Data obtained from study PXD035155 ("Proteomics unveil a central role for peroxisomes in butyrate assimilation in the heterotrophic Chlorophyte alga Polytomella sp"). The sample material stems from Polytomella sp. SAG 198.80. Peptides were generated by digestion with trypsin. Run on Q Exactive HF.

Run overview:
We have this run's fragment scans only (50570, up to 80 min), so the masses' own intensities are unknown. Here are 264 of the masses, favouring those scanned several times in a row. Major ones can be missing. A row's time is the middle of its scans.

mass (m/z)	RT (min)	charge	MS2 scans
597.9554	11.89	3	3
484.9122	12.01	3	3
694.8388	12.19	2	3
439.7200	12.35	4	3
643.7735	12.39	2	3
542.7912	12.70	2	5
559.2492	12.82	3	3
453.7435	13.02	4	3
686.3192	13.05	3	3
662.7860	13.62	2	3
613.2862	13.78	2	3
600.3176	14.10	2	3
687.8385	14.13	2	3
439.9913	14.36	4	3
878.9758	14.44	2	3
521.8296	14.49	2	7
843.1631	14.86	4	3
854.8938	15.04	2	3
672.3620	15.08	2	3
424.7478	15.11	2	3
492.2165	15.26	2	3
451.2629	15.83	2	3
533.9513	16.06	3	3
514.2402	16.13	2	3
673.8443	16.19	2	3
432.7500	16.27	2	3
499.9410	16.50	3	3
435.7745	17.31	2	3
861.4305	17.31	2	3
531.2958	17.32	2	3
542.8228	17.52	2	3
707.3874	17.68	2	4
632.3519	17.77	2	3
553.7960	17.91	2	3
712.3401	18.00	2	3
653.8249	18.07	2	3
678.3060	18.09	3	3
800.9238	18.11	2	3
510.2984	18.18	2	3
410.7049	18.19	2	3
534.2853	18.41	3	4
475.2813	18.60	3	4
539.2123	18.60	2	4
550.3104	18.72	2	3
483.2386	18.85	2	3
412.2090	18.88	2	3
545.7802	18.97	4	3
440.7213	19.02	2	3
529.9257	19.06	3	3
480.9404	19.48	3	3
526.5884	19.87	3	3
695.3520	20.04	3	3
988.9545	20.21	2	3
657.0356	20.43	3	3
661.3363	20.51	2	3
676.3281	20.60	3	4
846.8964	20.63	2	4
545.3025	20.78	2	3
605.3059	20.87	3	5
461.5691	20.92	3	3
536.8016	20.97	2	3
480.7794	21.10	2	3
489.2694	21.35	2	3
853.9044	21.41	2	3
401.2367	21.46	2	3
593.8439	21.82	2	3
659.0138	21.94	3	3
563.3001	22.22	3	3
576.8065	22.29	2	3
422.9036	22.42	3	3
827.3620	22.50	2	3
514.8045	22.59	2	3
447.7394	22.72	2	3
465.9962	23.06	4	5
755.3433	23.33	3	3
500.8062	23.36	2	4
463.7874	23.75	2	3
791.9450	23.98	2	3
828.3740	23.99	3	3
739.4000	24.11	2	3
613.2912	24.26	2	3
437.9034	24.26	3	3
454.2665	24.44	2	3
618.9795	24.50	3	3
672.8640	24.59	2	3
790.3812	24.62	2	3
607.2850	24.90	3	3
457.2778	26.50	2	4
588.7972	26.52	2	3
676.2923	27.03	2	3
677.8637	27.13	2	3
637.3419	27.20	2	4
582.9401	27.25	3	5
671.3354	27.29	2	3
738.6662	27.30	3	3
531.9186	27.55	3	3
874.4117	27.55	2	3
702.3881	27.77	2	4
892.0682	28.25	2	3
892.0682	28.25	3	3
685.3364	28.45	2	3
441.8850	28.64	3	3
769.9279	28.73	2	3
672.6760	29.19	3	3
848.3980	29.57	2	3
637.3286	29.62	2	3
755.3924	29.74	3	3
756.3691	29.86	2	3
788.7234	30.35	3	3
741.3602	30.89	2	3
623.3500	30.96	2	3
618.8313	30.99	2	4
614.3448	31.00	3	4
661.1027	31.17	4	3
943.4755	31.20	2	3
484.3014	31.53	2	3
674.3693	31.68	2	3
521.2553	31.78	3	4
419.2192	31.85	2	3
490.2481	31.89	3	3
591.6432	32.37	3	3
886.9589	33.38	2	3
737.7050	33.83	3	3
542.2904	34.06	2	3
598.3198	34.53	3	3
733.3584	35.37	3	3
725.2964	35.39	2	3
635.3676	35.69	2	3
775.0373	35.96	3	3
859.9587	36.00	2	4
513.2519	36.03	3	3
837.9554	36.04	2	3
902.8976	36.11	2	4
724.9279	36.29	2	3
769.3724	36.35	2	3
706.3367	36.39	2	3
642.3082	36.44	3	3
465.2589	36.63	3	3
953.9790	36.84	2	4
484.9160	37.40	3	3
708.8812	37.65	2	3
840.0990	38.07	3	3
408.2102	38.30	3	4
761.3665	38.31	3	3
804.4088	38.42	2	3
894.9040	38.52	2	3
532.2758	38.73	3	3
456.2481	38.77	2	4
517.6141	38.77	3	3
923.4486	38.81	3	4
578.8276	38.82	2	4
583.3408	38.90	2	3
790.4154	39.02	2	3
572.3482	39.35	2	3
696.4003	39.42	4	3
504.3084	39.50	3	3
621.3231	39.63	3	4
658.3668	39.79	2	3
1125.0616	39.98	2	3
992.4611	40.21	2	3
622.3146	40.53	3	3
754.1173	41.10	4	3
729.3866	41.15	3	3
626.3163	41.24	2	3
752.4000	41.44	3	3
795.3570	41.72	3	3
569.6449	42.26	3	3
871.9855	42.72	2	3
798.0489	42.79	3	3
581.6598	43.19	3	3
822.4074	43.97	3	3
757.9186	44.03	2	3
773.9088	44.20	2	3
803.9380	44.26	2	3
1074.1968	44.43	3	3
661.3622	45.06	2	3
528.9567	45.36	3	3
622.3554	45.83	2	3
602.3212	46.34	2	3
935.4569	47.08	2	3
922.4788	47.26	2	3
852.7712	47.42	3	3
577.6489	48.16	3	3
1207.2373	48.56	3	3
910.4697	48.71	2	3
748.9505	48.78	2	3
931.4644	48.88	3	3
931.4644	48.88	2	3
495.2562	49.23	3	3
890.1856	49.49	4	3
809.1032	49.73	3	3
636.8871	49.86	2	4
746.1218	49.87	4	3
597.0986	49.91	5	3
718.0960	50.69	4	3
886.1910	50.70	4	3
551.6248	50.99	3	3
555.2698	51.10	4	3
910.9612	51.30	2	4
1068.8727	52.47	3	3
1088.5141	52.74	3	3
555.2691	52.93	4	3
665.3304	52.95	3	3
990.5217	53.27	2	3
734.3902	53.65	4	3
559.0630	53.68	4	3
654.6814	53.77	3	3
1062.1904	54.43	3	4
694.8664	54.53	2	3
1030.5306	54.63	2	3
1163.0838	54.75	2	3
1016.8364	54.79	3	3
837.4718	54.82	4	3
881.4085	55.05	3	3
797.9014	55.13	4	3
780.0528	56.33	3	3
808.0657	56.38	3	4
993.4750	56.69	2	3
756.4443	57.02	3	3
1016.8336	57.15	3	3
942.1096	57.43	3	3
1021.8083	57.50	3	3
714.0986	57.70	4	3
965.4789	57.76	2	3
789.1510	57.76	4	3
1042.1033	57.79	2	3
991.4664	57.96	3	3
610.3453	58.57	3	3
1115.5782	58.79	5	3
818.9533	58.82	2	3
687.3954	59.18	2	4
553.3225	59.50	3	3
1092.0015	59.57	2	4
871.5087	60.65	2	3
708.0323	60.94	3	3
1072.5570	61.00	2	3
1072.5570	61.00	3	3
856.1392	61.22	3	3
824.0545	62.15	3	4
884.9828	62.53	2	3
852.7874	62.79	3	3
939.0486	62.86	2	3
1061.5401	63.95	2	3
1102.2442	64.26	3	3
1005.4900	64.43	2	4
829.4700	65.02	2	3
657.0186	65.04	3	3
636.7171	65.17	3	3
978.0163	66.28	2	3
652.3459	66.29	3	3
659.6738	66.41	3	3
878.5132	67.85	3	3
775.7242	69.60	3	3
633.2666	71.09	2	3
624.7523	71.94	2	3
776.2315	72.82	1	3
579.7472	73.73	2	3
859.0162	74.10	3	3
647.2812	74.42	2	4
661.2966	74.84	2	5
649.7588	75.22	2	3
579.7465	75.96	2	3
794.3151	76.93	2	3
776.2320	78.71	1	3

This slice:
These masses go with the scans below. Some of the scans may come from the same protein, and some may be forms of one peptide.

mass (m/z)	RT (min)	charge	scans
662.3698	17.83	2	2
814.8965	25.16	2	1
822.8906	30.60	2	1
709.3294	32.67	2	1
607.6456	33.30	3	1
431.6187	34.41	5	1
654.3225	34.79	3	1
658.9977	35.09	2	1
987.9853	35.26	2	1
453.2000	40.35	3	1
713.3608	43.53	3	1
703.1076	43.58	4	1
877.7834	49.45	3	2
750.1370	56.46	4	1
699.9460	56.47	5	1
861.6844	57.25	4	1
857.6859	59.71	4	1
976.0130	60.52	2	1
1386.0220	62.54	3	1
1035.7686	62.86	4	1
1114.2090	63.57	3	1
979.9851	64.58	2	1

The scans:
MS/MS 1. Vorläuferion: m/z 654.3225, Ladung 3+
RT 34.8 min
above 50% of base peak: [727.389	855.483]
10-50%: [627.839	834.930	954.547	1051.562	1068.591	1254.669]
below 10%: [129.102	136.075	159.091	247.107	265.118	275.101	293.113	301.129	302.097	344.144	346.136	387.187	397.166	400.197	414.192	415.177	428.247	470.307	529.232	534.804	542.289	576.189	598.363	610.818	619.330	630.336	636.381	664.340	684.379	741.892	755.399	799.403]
Best match: EYADDIWNVKPC[+57.0215]RPVV
Posterior probability: 0.99
Labelled peaks: 136.075 is imm(Y), 159.091 is imm(W), 265.118 is a2, 275.101 is b2-H2O, 293.113 is b2, 301.129 is int. WN, 302.097 is int. ADD, 344.144 is int. DDI, 346.136 is b3-H2O, 400.197 is int. WNV, 414.192 is int. PC[+57.0215]R, 428.247 is y7++, 470.307 is y4, 534.804 is y9++, 576.189 is b5-H2O, 619.330 is y10-NH3++, 627.839 is y10++, 630.336 is y5, 684.379 is y11++, 727.389 is y6, 741.892 is y12++, 799.403 is y13++, 834.930 is y14++, 855.483 is y7, 954.547 is y8, 1051.562 is y9-NH3, 1068.591 is y9, 1254.669 is y10

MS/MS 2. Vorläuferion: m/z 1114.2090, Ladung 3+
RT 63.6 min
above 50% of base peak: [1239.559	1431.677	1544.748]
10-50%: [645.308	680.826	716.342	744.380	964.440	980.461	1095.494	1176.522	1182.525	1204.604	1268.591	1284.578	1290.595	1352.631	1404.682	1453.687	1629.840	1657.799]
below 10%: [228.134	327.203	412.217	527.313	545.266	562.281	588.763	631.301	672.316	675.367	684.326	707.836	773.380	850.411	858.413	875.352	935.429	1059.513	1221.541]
Best match: RWLAYC[+57.0215]NPDLAALITETLGSDSW[+31.9898]INETAK
Posterior probability: 0.85
Labelled peaks: 228.134 is int. IN, 527.313 is b4, 545.266 is y5-NH3, 562.281 is y5, 588.763 is b9++, 645.308 is b10++, 672.316 is b11-NH3++, 675.367 is y6, 680.826 is b11++, 707.836 is b12-NH3++, 716.342 is b12++, 850.411 is b6, 964.440 is b7, 980.461 is y8, 1095.494 is y9, 1176.522 is b9, 1182.525 is y10, 1221.541 is y11-H2O, 1239.559 is y11, 1352.631 is y12, 1431.677 is b12, 1453.687 is y13, 1544.748 is b13

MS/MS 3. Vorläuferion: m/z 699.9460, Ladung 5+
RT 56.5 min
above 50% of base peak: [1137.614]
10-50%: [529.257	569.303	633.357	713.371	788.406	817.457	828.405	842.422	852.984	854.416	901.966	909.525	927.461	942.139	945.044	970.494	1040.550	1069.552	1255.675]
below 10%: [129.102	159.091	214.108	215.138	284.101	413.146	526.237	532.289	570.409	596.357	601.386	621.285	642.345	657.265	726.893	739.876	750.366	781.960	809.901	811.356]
Best match: WNEIMADIEAGKFGDKDYFKPLVDAIHNMK
Posterior probability: 0.90
Labelled peaks: 129.102 is y1-H2O, 159.091 is imm(W), 284.101 is b2-NH3, 413.146 is b3-NH3, 526.237 is b4-NH3, 529.257 is y4, 569.303 is y10++, 633.357 is y11++, 642.345 is y5, 657.265 is b5-NH3, 713.371 is y6, 788.406 is y13++, 828.405 is y7, 927.461 is y8, 1040.550 is y9, 1069.552 is y18++, 1137.614 is y10

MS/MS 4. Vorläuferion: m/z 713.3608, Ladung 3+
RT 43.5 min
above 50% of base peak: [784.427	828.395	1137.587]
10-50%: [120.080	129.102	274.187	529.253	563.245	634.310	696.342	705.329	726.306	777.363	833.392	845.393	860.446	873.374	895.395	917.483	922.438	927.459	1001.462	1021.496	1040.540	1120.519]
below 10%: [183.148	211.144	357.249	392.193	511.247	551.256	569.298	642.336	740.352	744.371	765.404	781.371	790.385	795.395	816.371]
Relative to scan 3, this peptide measures about 1357.63 Da lighter. Recurring here: scan 3's y4, y5, y7, y8, y9 and y10++.
Best match: FGDKDYFKPLVDAIHNMK
Posterior probability: 0.99
Labelled peaks: 120.080 is imm(F), 129.102 is y1-H2O, 183.148 is int. PL-CO, 211.144 is int. PL, 392.193 is y3, 529.253 is y4, 563.245 is b5, 569.298 is y10++, 642.336 is y5, 696.342 is y6-NH3, 726.306 is b6, 740.352 is b13-NH3++, 828.395 is y7, 873.374 is b7, 922.438 is b16-NH3++, 927.459 is y8, 1001.462 is b8, 1040.540 is y9, 1137.587 is y10

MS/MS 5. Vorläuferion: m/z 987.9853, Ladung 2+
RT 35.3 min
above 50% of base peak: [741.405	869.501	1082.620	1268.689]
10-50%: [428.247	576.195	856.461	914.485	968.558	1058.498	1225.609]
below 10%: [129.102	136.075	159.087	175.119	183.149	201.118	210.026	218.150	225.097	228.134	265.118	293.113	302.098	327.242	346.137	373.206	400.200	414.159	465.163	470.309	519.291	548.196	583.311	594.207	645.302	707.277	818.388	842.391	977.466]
Compared with scan 1, the neutral mass is about 14.01 Da heavier. The peaks in common include that scan's b2 and y4. Shifted by that mass: scan 1's y6 to 741.405, y7 to 869.501, y8 to 968.558, y9 to 1082.620, y10 to 1268.689.
Best match: EYADDIWNVKPC[+71.0371]RPVV
Posterior probability: 0.70
Labelled peaks: 136.075 is imm(Y), 265.118 is a2, 293.113 is b2, 302.098 is int. ADD, 346.137 is b3-H2O, 400.200 is int. WNV, 465.163 is int. YADD, 470.309 is y4, 576.195 is b5-H2O, 594.207 is b5, 707.277 is b6, 741.405 is y6, 869.501 is y7, 968.558 is y8, 1082.620 is y9, 1268.689 is y10

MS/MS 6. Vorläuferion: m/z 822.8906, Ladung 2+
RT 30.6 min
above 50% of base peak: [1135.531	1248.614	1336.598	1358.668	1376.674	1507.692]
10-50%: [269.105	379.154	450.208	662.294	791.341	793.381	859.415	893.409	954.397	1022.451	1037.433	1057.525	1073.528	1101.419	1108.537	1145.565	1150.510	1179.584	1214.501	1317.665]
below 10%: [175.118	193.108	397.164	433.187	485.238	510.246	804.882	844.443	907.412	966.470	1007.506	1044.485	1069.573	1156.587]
Best match: HMQIIETINDGW[+31.9898]R
Posterior probability: 0.90
Labelled peaks: 175.118 is y1, 269.105 is b2, 379.154 is b3-H2O, 397.164 is b3, 450.208 is y3, 510.246 is b4, 893.409 is y7, 1022.451 is y8, 1135.531 is y9, 1248.614 is y10, 1358.668 is y11-H2O, 1376.674 is y11

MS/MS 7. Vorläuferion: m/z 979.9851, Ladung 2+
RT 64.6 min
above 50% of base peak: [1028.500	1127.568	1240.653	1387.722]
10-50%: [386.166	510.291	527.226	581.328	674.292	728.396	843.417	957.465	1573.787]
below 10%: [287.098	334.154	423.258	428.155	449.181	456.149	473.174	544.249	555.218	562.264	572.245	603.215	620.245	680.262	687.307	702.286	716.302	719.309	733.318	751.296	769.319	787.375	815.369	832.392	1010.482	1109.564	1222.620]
Best match: VGNDWFLVANDFASYLK
Posterior probability: 0.99
Labelled peaks: 287.098 is int. GND, 334.154 is int. WF, 386.166 is b4, 423.258 is y3, 449.181 is int. DWF, 473.174 is int. GNDW, 510.291 is y4, 544.249 is a5, 555.218 is b5-NH3, 562.264 is int. DWFL, 572.245 is b5, 581.328 is y5, 702.286 is b6-NH3, 719.309 is b6, 728.396 is y6, 815.369 is b7-NH3, 832.392 is b7, 843.417 is y7, 957.465 is y8, 1010.482 is y9-H2O, 1028.500 is y9, 1109.564 is y10-H2O, 1127.568 is y10, 1240.653 is y11, 1387.722 is y12, 1573.787 is y13

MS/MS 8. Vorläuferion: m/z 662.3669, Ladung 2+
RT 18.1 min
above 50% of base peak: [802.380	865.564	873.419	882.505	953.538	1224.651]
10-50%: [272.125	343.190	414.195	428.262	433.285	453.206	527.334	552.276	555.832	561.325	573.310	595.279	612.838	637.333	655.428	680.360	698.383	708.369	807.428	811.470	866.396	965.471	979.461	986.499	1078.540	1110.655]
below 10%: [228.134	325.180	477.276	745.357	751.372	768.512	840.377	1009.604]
Best match: VN[+0.9840]GVAAIHSDIVK
Posterior probability: 0.98
Labelled peaks: 228.134 is int. GVA, 272.125 is b3, 477.276 is y9++, 561.325 is y5, 612.838 is y12++, 698.383 is y6, 811.470 is y7, 882.505 is y8, 953.538 is y9, 965.471 is b10, 1078.540 is b11, 1224.651 is y12

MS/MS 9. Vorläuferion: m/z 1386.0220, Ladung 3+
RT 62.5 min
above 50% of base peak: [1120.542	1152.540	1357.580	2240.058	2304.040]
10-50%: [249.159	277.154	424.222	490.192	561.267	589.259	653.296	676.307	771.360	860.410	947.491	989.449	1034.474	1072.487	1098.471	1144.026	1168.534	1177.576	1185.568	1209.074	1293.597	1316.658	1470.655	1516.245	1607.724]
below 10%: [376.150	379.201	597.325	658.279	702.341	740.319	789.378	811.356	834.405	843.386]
Best match: LYFLPDYNVSLAETIIPAAELSQHISTAGTEASGTSNM[+15.9949]K
Posterior probability: 0.90
Labelled peaks: 249.159 is a2, 277.154 is b2, 376.150 is int. PDY, 424.222 is b3, 490.192 is int. PDYN, 589.259 is int. PDYNV, 653.296 is y6, 740.319 is y7, 811.356 is y8, 1034.474 is y11-CH4SO, 1098.471 is y11, 1120.542 is y23-CH4SO++, 1144.026 is y23-NH3++, 1152.540 is y23++, 1209.074 is y24++, 1357.580 is y14, 1470.655 is y15, 1516.245 is y30++, 1607.724 is y16, 2240.058 is y23-CH4SO, 2304.040 is y23

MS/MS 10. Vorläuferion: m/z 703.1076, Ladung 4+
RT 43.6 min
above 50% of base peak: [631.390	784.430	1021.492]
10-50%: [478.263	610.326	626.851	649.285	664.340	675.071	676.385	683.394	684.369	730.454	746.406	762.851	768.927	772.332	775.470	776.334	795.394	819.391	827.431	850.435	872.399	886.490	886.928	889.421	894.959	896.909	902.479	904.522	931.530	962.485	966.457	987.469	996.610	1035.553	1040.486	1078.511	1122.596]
Best match: RIITFVSSIGNVINHDPETNEYLR plus a sodium ion in place of a proton (+21.982 Da), site not determined
Posterior probability: 0.40
Labelled peaks: 631.390 is b5, 730.454 is b6, 795.394 is y6, 894.959 is b16++, 896.909 is y15++, 904.522 is b8, 1021.492 is y8, 1040.486 is y18++

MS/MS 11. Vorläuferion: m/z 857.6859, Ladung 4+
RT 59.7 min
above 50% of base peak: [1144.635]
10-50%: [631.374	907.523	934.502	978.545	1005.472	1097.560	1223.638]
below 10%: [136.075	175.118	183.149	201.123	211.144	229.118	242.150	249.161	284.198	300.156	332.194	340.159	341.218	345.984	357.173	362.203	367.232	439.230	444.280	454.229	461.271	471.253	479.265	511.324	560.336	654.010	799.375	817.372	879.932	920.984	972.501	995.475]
Best match: VEAMSIIHPNPWNKDEMLVNMAYLAVVGGTK
Posterior probability: 0.90
Labelled peaks: 136.075 is imm(Y), 201.123 is a2, 229.118 is b2, 284.198 is int. LAV, 300.156 is b3, 362.203 is y4, 461.271 is y5, 560.336 is y6, 631.374 is y7, 907.523 is y9, 978.545 is y10, 1223.638 is y12

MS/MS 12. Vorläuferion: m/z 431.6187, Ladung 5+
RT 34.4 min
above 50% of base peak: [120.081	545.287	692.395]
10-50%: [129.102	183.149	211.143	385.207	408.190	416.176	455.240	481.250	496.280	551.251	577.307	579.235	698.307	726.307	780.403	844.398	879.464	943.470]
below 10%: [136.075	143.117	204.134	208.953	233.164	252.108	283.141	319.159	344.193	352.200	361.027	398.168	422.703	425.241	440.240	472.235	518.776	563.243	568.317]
Relative to scan 4, the neutral mass is about 16.00 Da heavier. The peaks in common include that scan's b5 and b6. Moved by the same mass, divided by the ion's charge: that scan's y3 to 408.190, y7 to 844.398, y8 to 943.470, y10++ to 577.307.
Best match: FGDKDYFKPLVDAIHNM[+15.9949]K
Posterior probability: 0.90
Labelled peaks: 120.081 is imm(F), 129.102 is y1-H2O, 136.075 is imm(Y), 344.193 is y3-CH4SO, 385.207 is y10+++, 408.190 is y3, 416.176 is int. GDKD, 422.703 is y7++, 425.241 is int. PLVD, 440.240 is y8-CH4SO++, 472.235 is y8++, 481.250 is y4-CH4SO, 496.280 is int. PLVDA, 563.243 is b5, 577.307 is y10++, 726.307 is b6, 780.403 is y7-CH4SO, 844.398 is y7, 879.464 is y8-CH4SO, 943.470 is y8

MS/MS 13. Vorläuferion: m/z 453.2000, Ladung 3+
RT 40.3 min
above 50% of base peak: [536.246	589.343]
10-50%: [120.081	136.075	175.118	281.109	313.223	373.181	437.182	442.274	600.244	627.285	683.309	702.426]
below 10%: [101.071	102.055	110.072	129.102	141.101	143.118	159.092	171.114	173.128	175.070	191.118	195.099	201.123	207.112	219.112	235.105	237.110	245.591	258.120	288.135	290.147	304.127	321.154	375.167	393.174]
Best match: SSFAFAFYM[+15.9949]DR
Posterior probability: 0.99
Labelled peaks: 120.081 is imm(F), 136.075 is imm(Y), 175.070 is b2, 175.118 is y1, 290.147 is y2, 304.127 is b3-H2O, 373.181 is y3-CH4SO, 375.167 is b4-H2O, 393.174 is b4, 437.182 is y3, 536.246 is y4-CH4SO, 600.244 is y4, 683.309 is y5-CH4SO

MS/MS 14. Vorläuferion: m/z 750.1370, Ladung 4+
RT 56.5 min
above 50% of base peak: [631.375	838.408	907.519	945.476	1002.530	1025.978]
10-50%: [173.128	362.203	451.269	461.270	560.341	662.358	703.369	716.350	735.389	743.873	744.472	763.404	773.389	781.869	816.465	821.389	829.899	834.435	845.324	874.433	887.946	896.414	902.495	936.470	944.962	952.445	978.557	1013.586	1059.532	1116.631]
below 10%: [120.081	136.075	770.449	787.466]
Relative to scan 11, this peptide measures about 430.20 Da lighter. Recurring here: scan 11's y4, y5, y6, y7, y9 and y10.
Best match: SIIHPNPWNKDEMLVNMAYLAVVGGTK
Posterior probability: 0.99
Labelled peaks: 136.075 is imm(Y), 173.128 is a2, 362.203 is y4, 451.269 is b4, 461.270 is y5, 560.341 is y6, 631.375 is y7, 662.358 is b6, 716.350 is b12++, 781.869 is b13++, 829.899 is b14-NH3++, 838.408 is b14++, 887.946 is b15++, 907.519 is y9, 944.962 is b16++, 978.557 is y10, 1059.532 is b9

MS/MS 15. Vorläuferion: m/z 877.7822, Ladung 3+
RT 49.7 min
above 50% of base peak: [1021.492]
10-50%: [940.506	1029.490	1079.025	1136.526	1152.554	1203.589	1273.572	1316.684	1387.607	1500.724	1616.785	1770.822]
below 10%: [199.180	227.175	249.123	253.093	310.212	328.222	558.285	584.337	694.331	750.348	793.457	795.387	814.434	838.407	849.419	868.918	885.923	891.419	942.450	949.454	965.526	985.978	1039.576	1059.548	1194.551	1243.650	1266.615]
Best match: IITFVSSIGNVINHDPETNEYLR
Posterior probability: 0.99
Labelled peaks: 199.180 is a2, 227.175 is b2, 249.123 is int. TF, 253.093 is int. HD, 310.212 is b3-H2O, 328.222 is b3, 795.387 is y6, 885.923 is y15++, 942.450 is y16++, 985.978 is y17++, 1021.492 is y8, 1029.490 is y18++, 1079.025 is y19++, 1136.526 is y9, 1152.554 is y20++, 1194.551 is y21-NH3++, 1273.572 is y10, 1387.607 is y11, 1500.724 is y12, 1770.822 is y15

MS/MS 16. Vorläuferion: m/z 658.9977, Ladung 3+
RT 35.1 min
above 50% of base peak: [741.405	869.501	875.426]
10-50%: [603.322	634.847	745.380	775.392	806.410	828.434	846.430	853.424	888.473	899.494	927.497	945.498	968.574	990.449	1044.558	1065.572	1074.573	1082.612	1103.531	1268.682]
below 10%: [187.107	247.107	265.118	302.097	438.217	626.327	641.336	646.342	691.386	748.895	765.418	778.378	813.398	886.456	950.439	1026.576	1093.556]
Against scan 1, the neutral mass is about 14.03 Da heavier. Shifted by that mass: that scan's y6 to 741.405, y7 to 869.501, y8 to 968.574, y9 to 1082.612, y10 to 1268.682.
Best match: EYADDIWNVKPC[+57.0215]R[+14.0157]PVV
Posterior probability: 0.85
Labelled peaks: 265.118 is a2, 302.097 is int. ADD, 626.327 is y10-NH3++, 634.847 is y10++, 691.386 is y11++, 741.405 is y6, 748.895 is y12++, 806.410 is y13++, 869.501 is y7, 968.574 is y8, 1065.572 is y9-NH3, 1082.612 is y9, 1268.682 is y10

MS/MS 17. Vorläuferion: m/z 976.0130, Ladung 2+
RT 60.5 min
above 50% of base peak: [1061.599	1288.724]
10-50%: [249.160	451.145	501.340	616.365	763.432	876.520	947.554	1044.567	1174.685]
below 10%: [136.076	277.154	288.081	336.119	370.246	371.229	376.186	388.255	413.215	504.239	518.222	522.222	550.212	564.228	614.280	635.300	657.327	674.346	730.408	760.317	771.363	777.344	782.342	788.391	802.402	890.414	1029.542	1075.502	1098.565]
Best match: LYGDDVNLNALFDIQIK
Posterior probability: 0.99
Labelled peaks: 136.076 is imm(Y), 249.160 is a2, 277.154 is b2, 288.081 is int. GDD, 336.119 is int. YGD, 370.246 is y3-H2O, 371.229 is y3-NH3, 376.186 is int. LFD, 388.255 is y3, 413.215 is int. NLNA, 451.145 is int. YGDD, 501.340 is y4, 564.228 is b5, 616.365 is y5, 760.317 is b7-NH3, 763.432 is y6, 777.344 is b7, 876.520 is y7, 890.414 is b8, 947.554 is y8, 1044.567 is y9-NH3, 1061.599 is y9, 1075.502 is b10, 1174.685 is y10, 1288.724 is y11

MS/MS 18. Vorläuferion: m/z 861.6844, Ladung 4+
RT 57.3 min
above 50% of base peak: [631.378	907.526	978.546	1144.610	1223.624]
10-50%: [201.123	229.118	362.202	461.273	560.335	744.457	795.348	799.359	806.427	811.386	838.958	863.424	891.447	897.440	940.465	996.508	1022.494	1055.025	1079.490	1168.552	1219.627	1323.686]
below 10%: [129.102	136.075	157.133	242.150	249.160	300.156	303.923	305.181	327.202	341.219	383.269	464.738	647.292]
Compared with scan 11, the neutral mass is about 15.99 Da heavier. The peaks in common include that scan's b3, y4, y5, y6, y7, y9, y10 and y12.
Best match: VEAM[+15.9949]SIIHPNPWNKDEMLVNMAYLAVVGGTK
Posterior probability: 0.80
Could also be: VEAMSIIHPNPWNKDEM[+15.9949]LVNMAYLAVVGGTK [0.05]
These differ only in where the modification sits.
Labelled peaks (top candidate): 129.102 is y1-H2O, 136.075 is imm(Y), 201.123 is a2, 229.118 is b2, 300.156 is b3, 305.181 is y3, 327.202 is int. LVN, 362.202 is y4, 461.273 is y5, 560.335 is y6, 631.378 is y7, 744.457 is y8, 897.440 is b8, 907.526 is y9, 978.546 is y10, 1223.624 is y12

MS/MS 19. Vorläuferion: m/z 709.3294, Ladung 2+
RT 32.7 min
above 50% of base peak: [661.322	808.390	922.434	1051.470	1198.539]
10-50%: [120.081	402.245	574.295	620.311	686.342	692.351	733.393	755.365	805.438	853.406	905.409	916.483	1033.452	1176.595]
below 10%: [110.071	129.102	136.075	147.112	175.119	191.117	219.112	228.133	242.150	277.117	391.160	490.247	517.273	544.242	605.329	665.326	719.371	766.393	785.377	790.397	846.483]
Best match: AFFENFSGDQVR as its M+1 isotope
Posterior probability: 0.99
Labelled peaks: 120.081 is imm(F), 175.119 is y1, 191.117 is a2, 219.112 is b2, 228.133 is int. QV, 277.117 is int. FE, 391.160 is int. FEN, 402.245 is y3, 517.273 is y4, 574.295 is y5, 661.322 is y6, 808.390 is y7, 905.409 is y8-NH3, 922.434 is y8, 1033.452 is y9-H2O, 1051.470 is y9, 1198.539 is y10

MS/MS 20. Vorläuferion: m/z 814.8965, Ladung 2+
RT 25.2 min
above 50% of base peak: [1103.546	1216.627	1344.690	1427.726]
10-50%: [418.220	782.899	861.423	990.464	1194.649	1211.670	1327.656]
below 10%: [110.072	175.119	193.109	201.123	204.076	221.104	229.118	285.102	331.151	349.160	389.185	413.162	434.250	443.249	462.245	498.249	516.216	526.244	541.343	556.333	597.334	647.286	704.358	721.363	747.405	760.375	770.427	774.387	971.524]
Best match: HM[+15.9949]QIIETINDGWR
Posterior probability: 0.99
Labelled peaks: 110.072 is imm(H), 175.119 is y1, 221.104 is b2-CH4SO, 285.102 is b2, 349.160 is b3-CH4SO, 389.185 is int. M[+15.9949]QI, 413.162 is b3, 418.220 is y3, 462.245 is b4-CH4SO, 498.249 is a4, 516.216 is y4-NH3, 526.244 is b4, 647.286 is y5, 760.375 is y6, 782.899 is precursor-CH4SO++, 861.423 is y7, 990.464 is y8, 1103.546 is y9, 1216.627 is y10, 1327.656 is y11-NH3, 1344.690 is y11, 1427.726 is y12-CH4SO

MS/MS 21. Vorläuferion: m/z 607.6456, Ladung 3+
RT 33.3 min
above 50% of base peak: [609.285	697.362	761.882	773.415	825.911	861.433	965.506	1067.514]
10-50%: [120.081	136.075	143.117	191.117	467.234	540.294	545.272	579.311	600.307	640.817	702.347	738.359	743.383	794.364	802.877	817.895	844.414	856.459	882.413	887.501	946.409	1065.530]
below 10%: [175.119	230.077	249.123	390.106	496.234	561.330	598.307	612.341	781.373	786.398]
Best match: VAQELGRPEVSDFFAR
Posterior probability: 0.99
Labelled peaks: 120.081 is imm(F), 143.117 is a2, 175.119 is y1, 540.294 is y4, 640.817 is y11++, 697.362 is y12++, 761.882 is y13++, 825.911 is y14++, 861.433 is y15++, 1067.514 is y9

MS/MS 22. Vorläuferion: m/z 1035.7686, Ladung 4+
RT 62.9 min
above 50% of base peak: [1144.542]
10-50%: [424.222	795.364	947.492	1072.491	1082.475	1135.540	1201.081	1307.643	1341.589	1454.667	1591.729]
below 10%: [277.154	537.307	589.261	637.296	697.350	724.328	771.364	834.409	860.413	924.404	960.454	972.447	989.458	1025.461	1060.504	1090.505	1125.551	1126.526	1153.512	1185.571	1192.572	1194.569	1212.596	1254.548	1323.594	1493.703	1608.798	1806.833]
Relative to scan 9, the neutral mass is about 16.00 Da lighter. Shared peaks include scan 9's b2 and b3. Shifted by that mass: scan 9's y6 to 637.296, y7 to 724.328, y8 to 795.364, y11 to 1082.475, y14 to 1341.589.
Best match: LYFLPDYNVSLAETIIPAAELSQHISTAGTEASGTSNMK
Posterior probability: 0.99
Labelled peaks: 277.154 is b2, 424.222 is b3, 537.307 is b4, 589.261 is int. PDYNV, 637.296 is y6, 724.328 is y7, 795.364 is y8, 860.413 is y17++, 924.404 is y9, 960.454 is y19++, 1025.461 is y10, 1060.504 is y21++, 1082.475 is y11, 1125.551 is b9, 1135.540 is y23-H2O++, 1144.542 is y23++, 1153.512 is y12, 1192.572 is y24-NH3++, 1194.569 is b10-H2O, 1201.081 is y24++, 1212.596 is b10, 1254.548 is y13, 1307.643 is b11-H2O, 1323.594 is y14-H2O, 1341.589 is y14, 1454.667 is y15, 1591.729 is y16, 1608.798 is b30++, 1806.833 is y18

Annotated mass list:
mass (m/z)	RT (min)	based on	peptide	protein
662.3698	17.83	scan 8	VN[+0.9840]GVAAIHSDIVK	Alpha-1,4 glucan phosphorylase (A0A7S0V133)
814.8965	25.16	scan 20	HM[+15.9949]QIIETINDGWR	Alpha-1,4 glucan phosphorylase (A0A7S0V133)
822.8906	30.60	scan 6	HMQIIETINDGW[+31.9898]R	Alpha-1,4 glucan phosphorylase (A0A7S0V133)
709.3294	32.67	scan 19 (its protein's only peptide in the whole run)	AFFENFSGDQVR as its M+1 isotope	Aldehyde dehydrogenase domain-containing protein (A0A7S0UW23) (rests on one peptide)
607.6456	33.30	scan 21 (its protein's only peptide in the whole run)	VAQELGRPEVSDFFAR	Aldehyde dehydrogenase domain-containing protein (A0A7S0UW23) (rests on one peptide)
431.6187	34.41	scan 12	FGDKDYFKPLVDAIHNM[+15.9949]K	Alpha-1,4 glucan phosphorylase (A0A7S0V133)
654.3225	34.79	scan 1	EYADDIWNVKPC[+57.0215]RPVV	Alpha-1,4 glucan phosphorylase (A0A7S0V133)
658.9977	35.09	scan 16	EYADDIWNVKPC[+57.0215]R[+14.0157]PVV	Alpha-1,4 glucan phosphorylase (A0A7S0V133)
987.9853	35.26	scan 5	EYADDIWNVKPC[+71.0371]RPVV (uncertain)	Alpha-1,4 glucan phosphorylase (A0A7S0V133), if the peptide is right
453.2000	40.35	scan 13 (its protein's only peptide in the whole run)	SSFAFAFYM[+15.9949]DR	Tr-type G domain-containing protein (A0A7S0UNV2) (rests on one peptide)
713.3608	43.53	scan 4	FGDKDYFKPLVDAIHNMK	Alpha-1,4 glucan phosphorylase (A0A7S0V133)
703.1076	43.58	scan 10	RIITFVSSIGNVINHDPETNEYLR with a sodium ion in place of a proton (+21.982 Da) (unlocalised) (only a guess)	Alpha-1,4 glucan phosphorylase (A0A7S0V133), if the peptide is right
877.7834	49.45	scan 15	IITFVSSIGNVINHDPETNEYLR	Alpha-1,4 glucan phosphorylase (A0A7S0V133)
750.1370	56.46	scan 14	SIIHPNPWNKDEMLVNMAYLAVVGGTK	Alpha-1,4 glucan phosphorylase (A0A7S0V133)
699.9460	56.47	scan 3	WNEIMADIEAGKFGDKDYFKPLVDAIHNMK	Alpha-1,4 glucan phosphorylase (A0A7S0V133)
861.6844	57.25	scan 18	VEAM[+15.9949]SIIHPNPWNKDEMLVNMAYLAVVGGTK (site uncertain)	Alpha-1,4 glucan phosphorylase (A0A7S0V133)
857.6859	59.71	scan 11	VEAMSIIHPNPWNKDEMLVNMAYLAVVGGTK	Alpha-1,4 glucan phosphorylase (A0A7S0V133)
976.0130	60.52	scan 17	LYGDDVNLNALFDIQIK	Alpha-1,4 glucan phosphorylase (A0A7S0V133)
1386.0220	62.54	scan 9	LYFLPDYNVSLAETIIPAAELSQHISTAGTEASGTSNM[+15.9949]K	Alpha-1,4 glucan phosphorylase (A0A7S0V133)
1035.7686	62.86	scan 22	LYFLPDYNVSLAETIIPAAELSQHISTAGTEASGTSNMK	Alpha-1,4 glucan phosphorylase (A0A7S0V133)
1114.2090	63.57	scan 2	RWLAYC[+57.0215]NPDLAALITETLGSDSW[+31.9898]INETAK	Alpha-1,4 glucan phosphorylase (A0A7S0V133)
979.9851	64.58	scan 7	VGNDWFLVANDFASYLK	Alpha-1,4 glucan phosphorylase (A0A7S0V133)

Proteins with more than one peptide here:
- Scans 1, 2, 3, 4, 6, 7, 8, 9, 11, 12, 14, 15, 16, 17, 18, 20 and 22: 12 peptides of Alpha-1,4 glucan phosphorylase (PPAR00522_LOCUS10682, A0A7S0V133, Polytomella parva). These scans cover residues 432-444, 464-507, 533-561, 596-612, 666-727, 781-827 and 864-879 of its 879 residues. Scans 5 and 10 may belong here too.
- Scans 19 and 21: 2 peptides of Aldehyde dehydrogenase domain-containing protein (PPAR00522_LOCUS6438, A0A7S0UW23, Polytomella parva). These scans cover residues 158-173 and 195-206 of its 595 residues.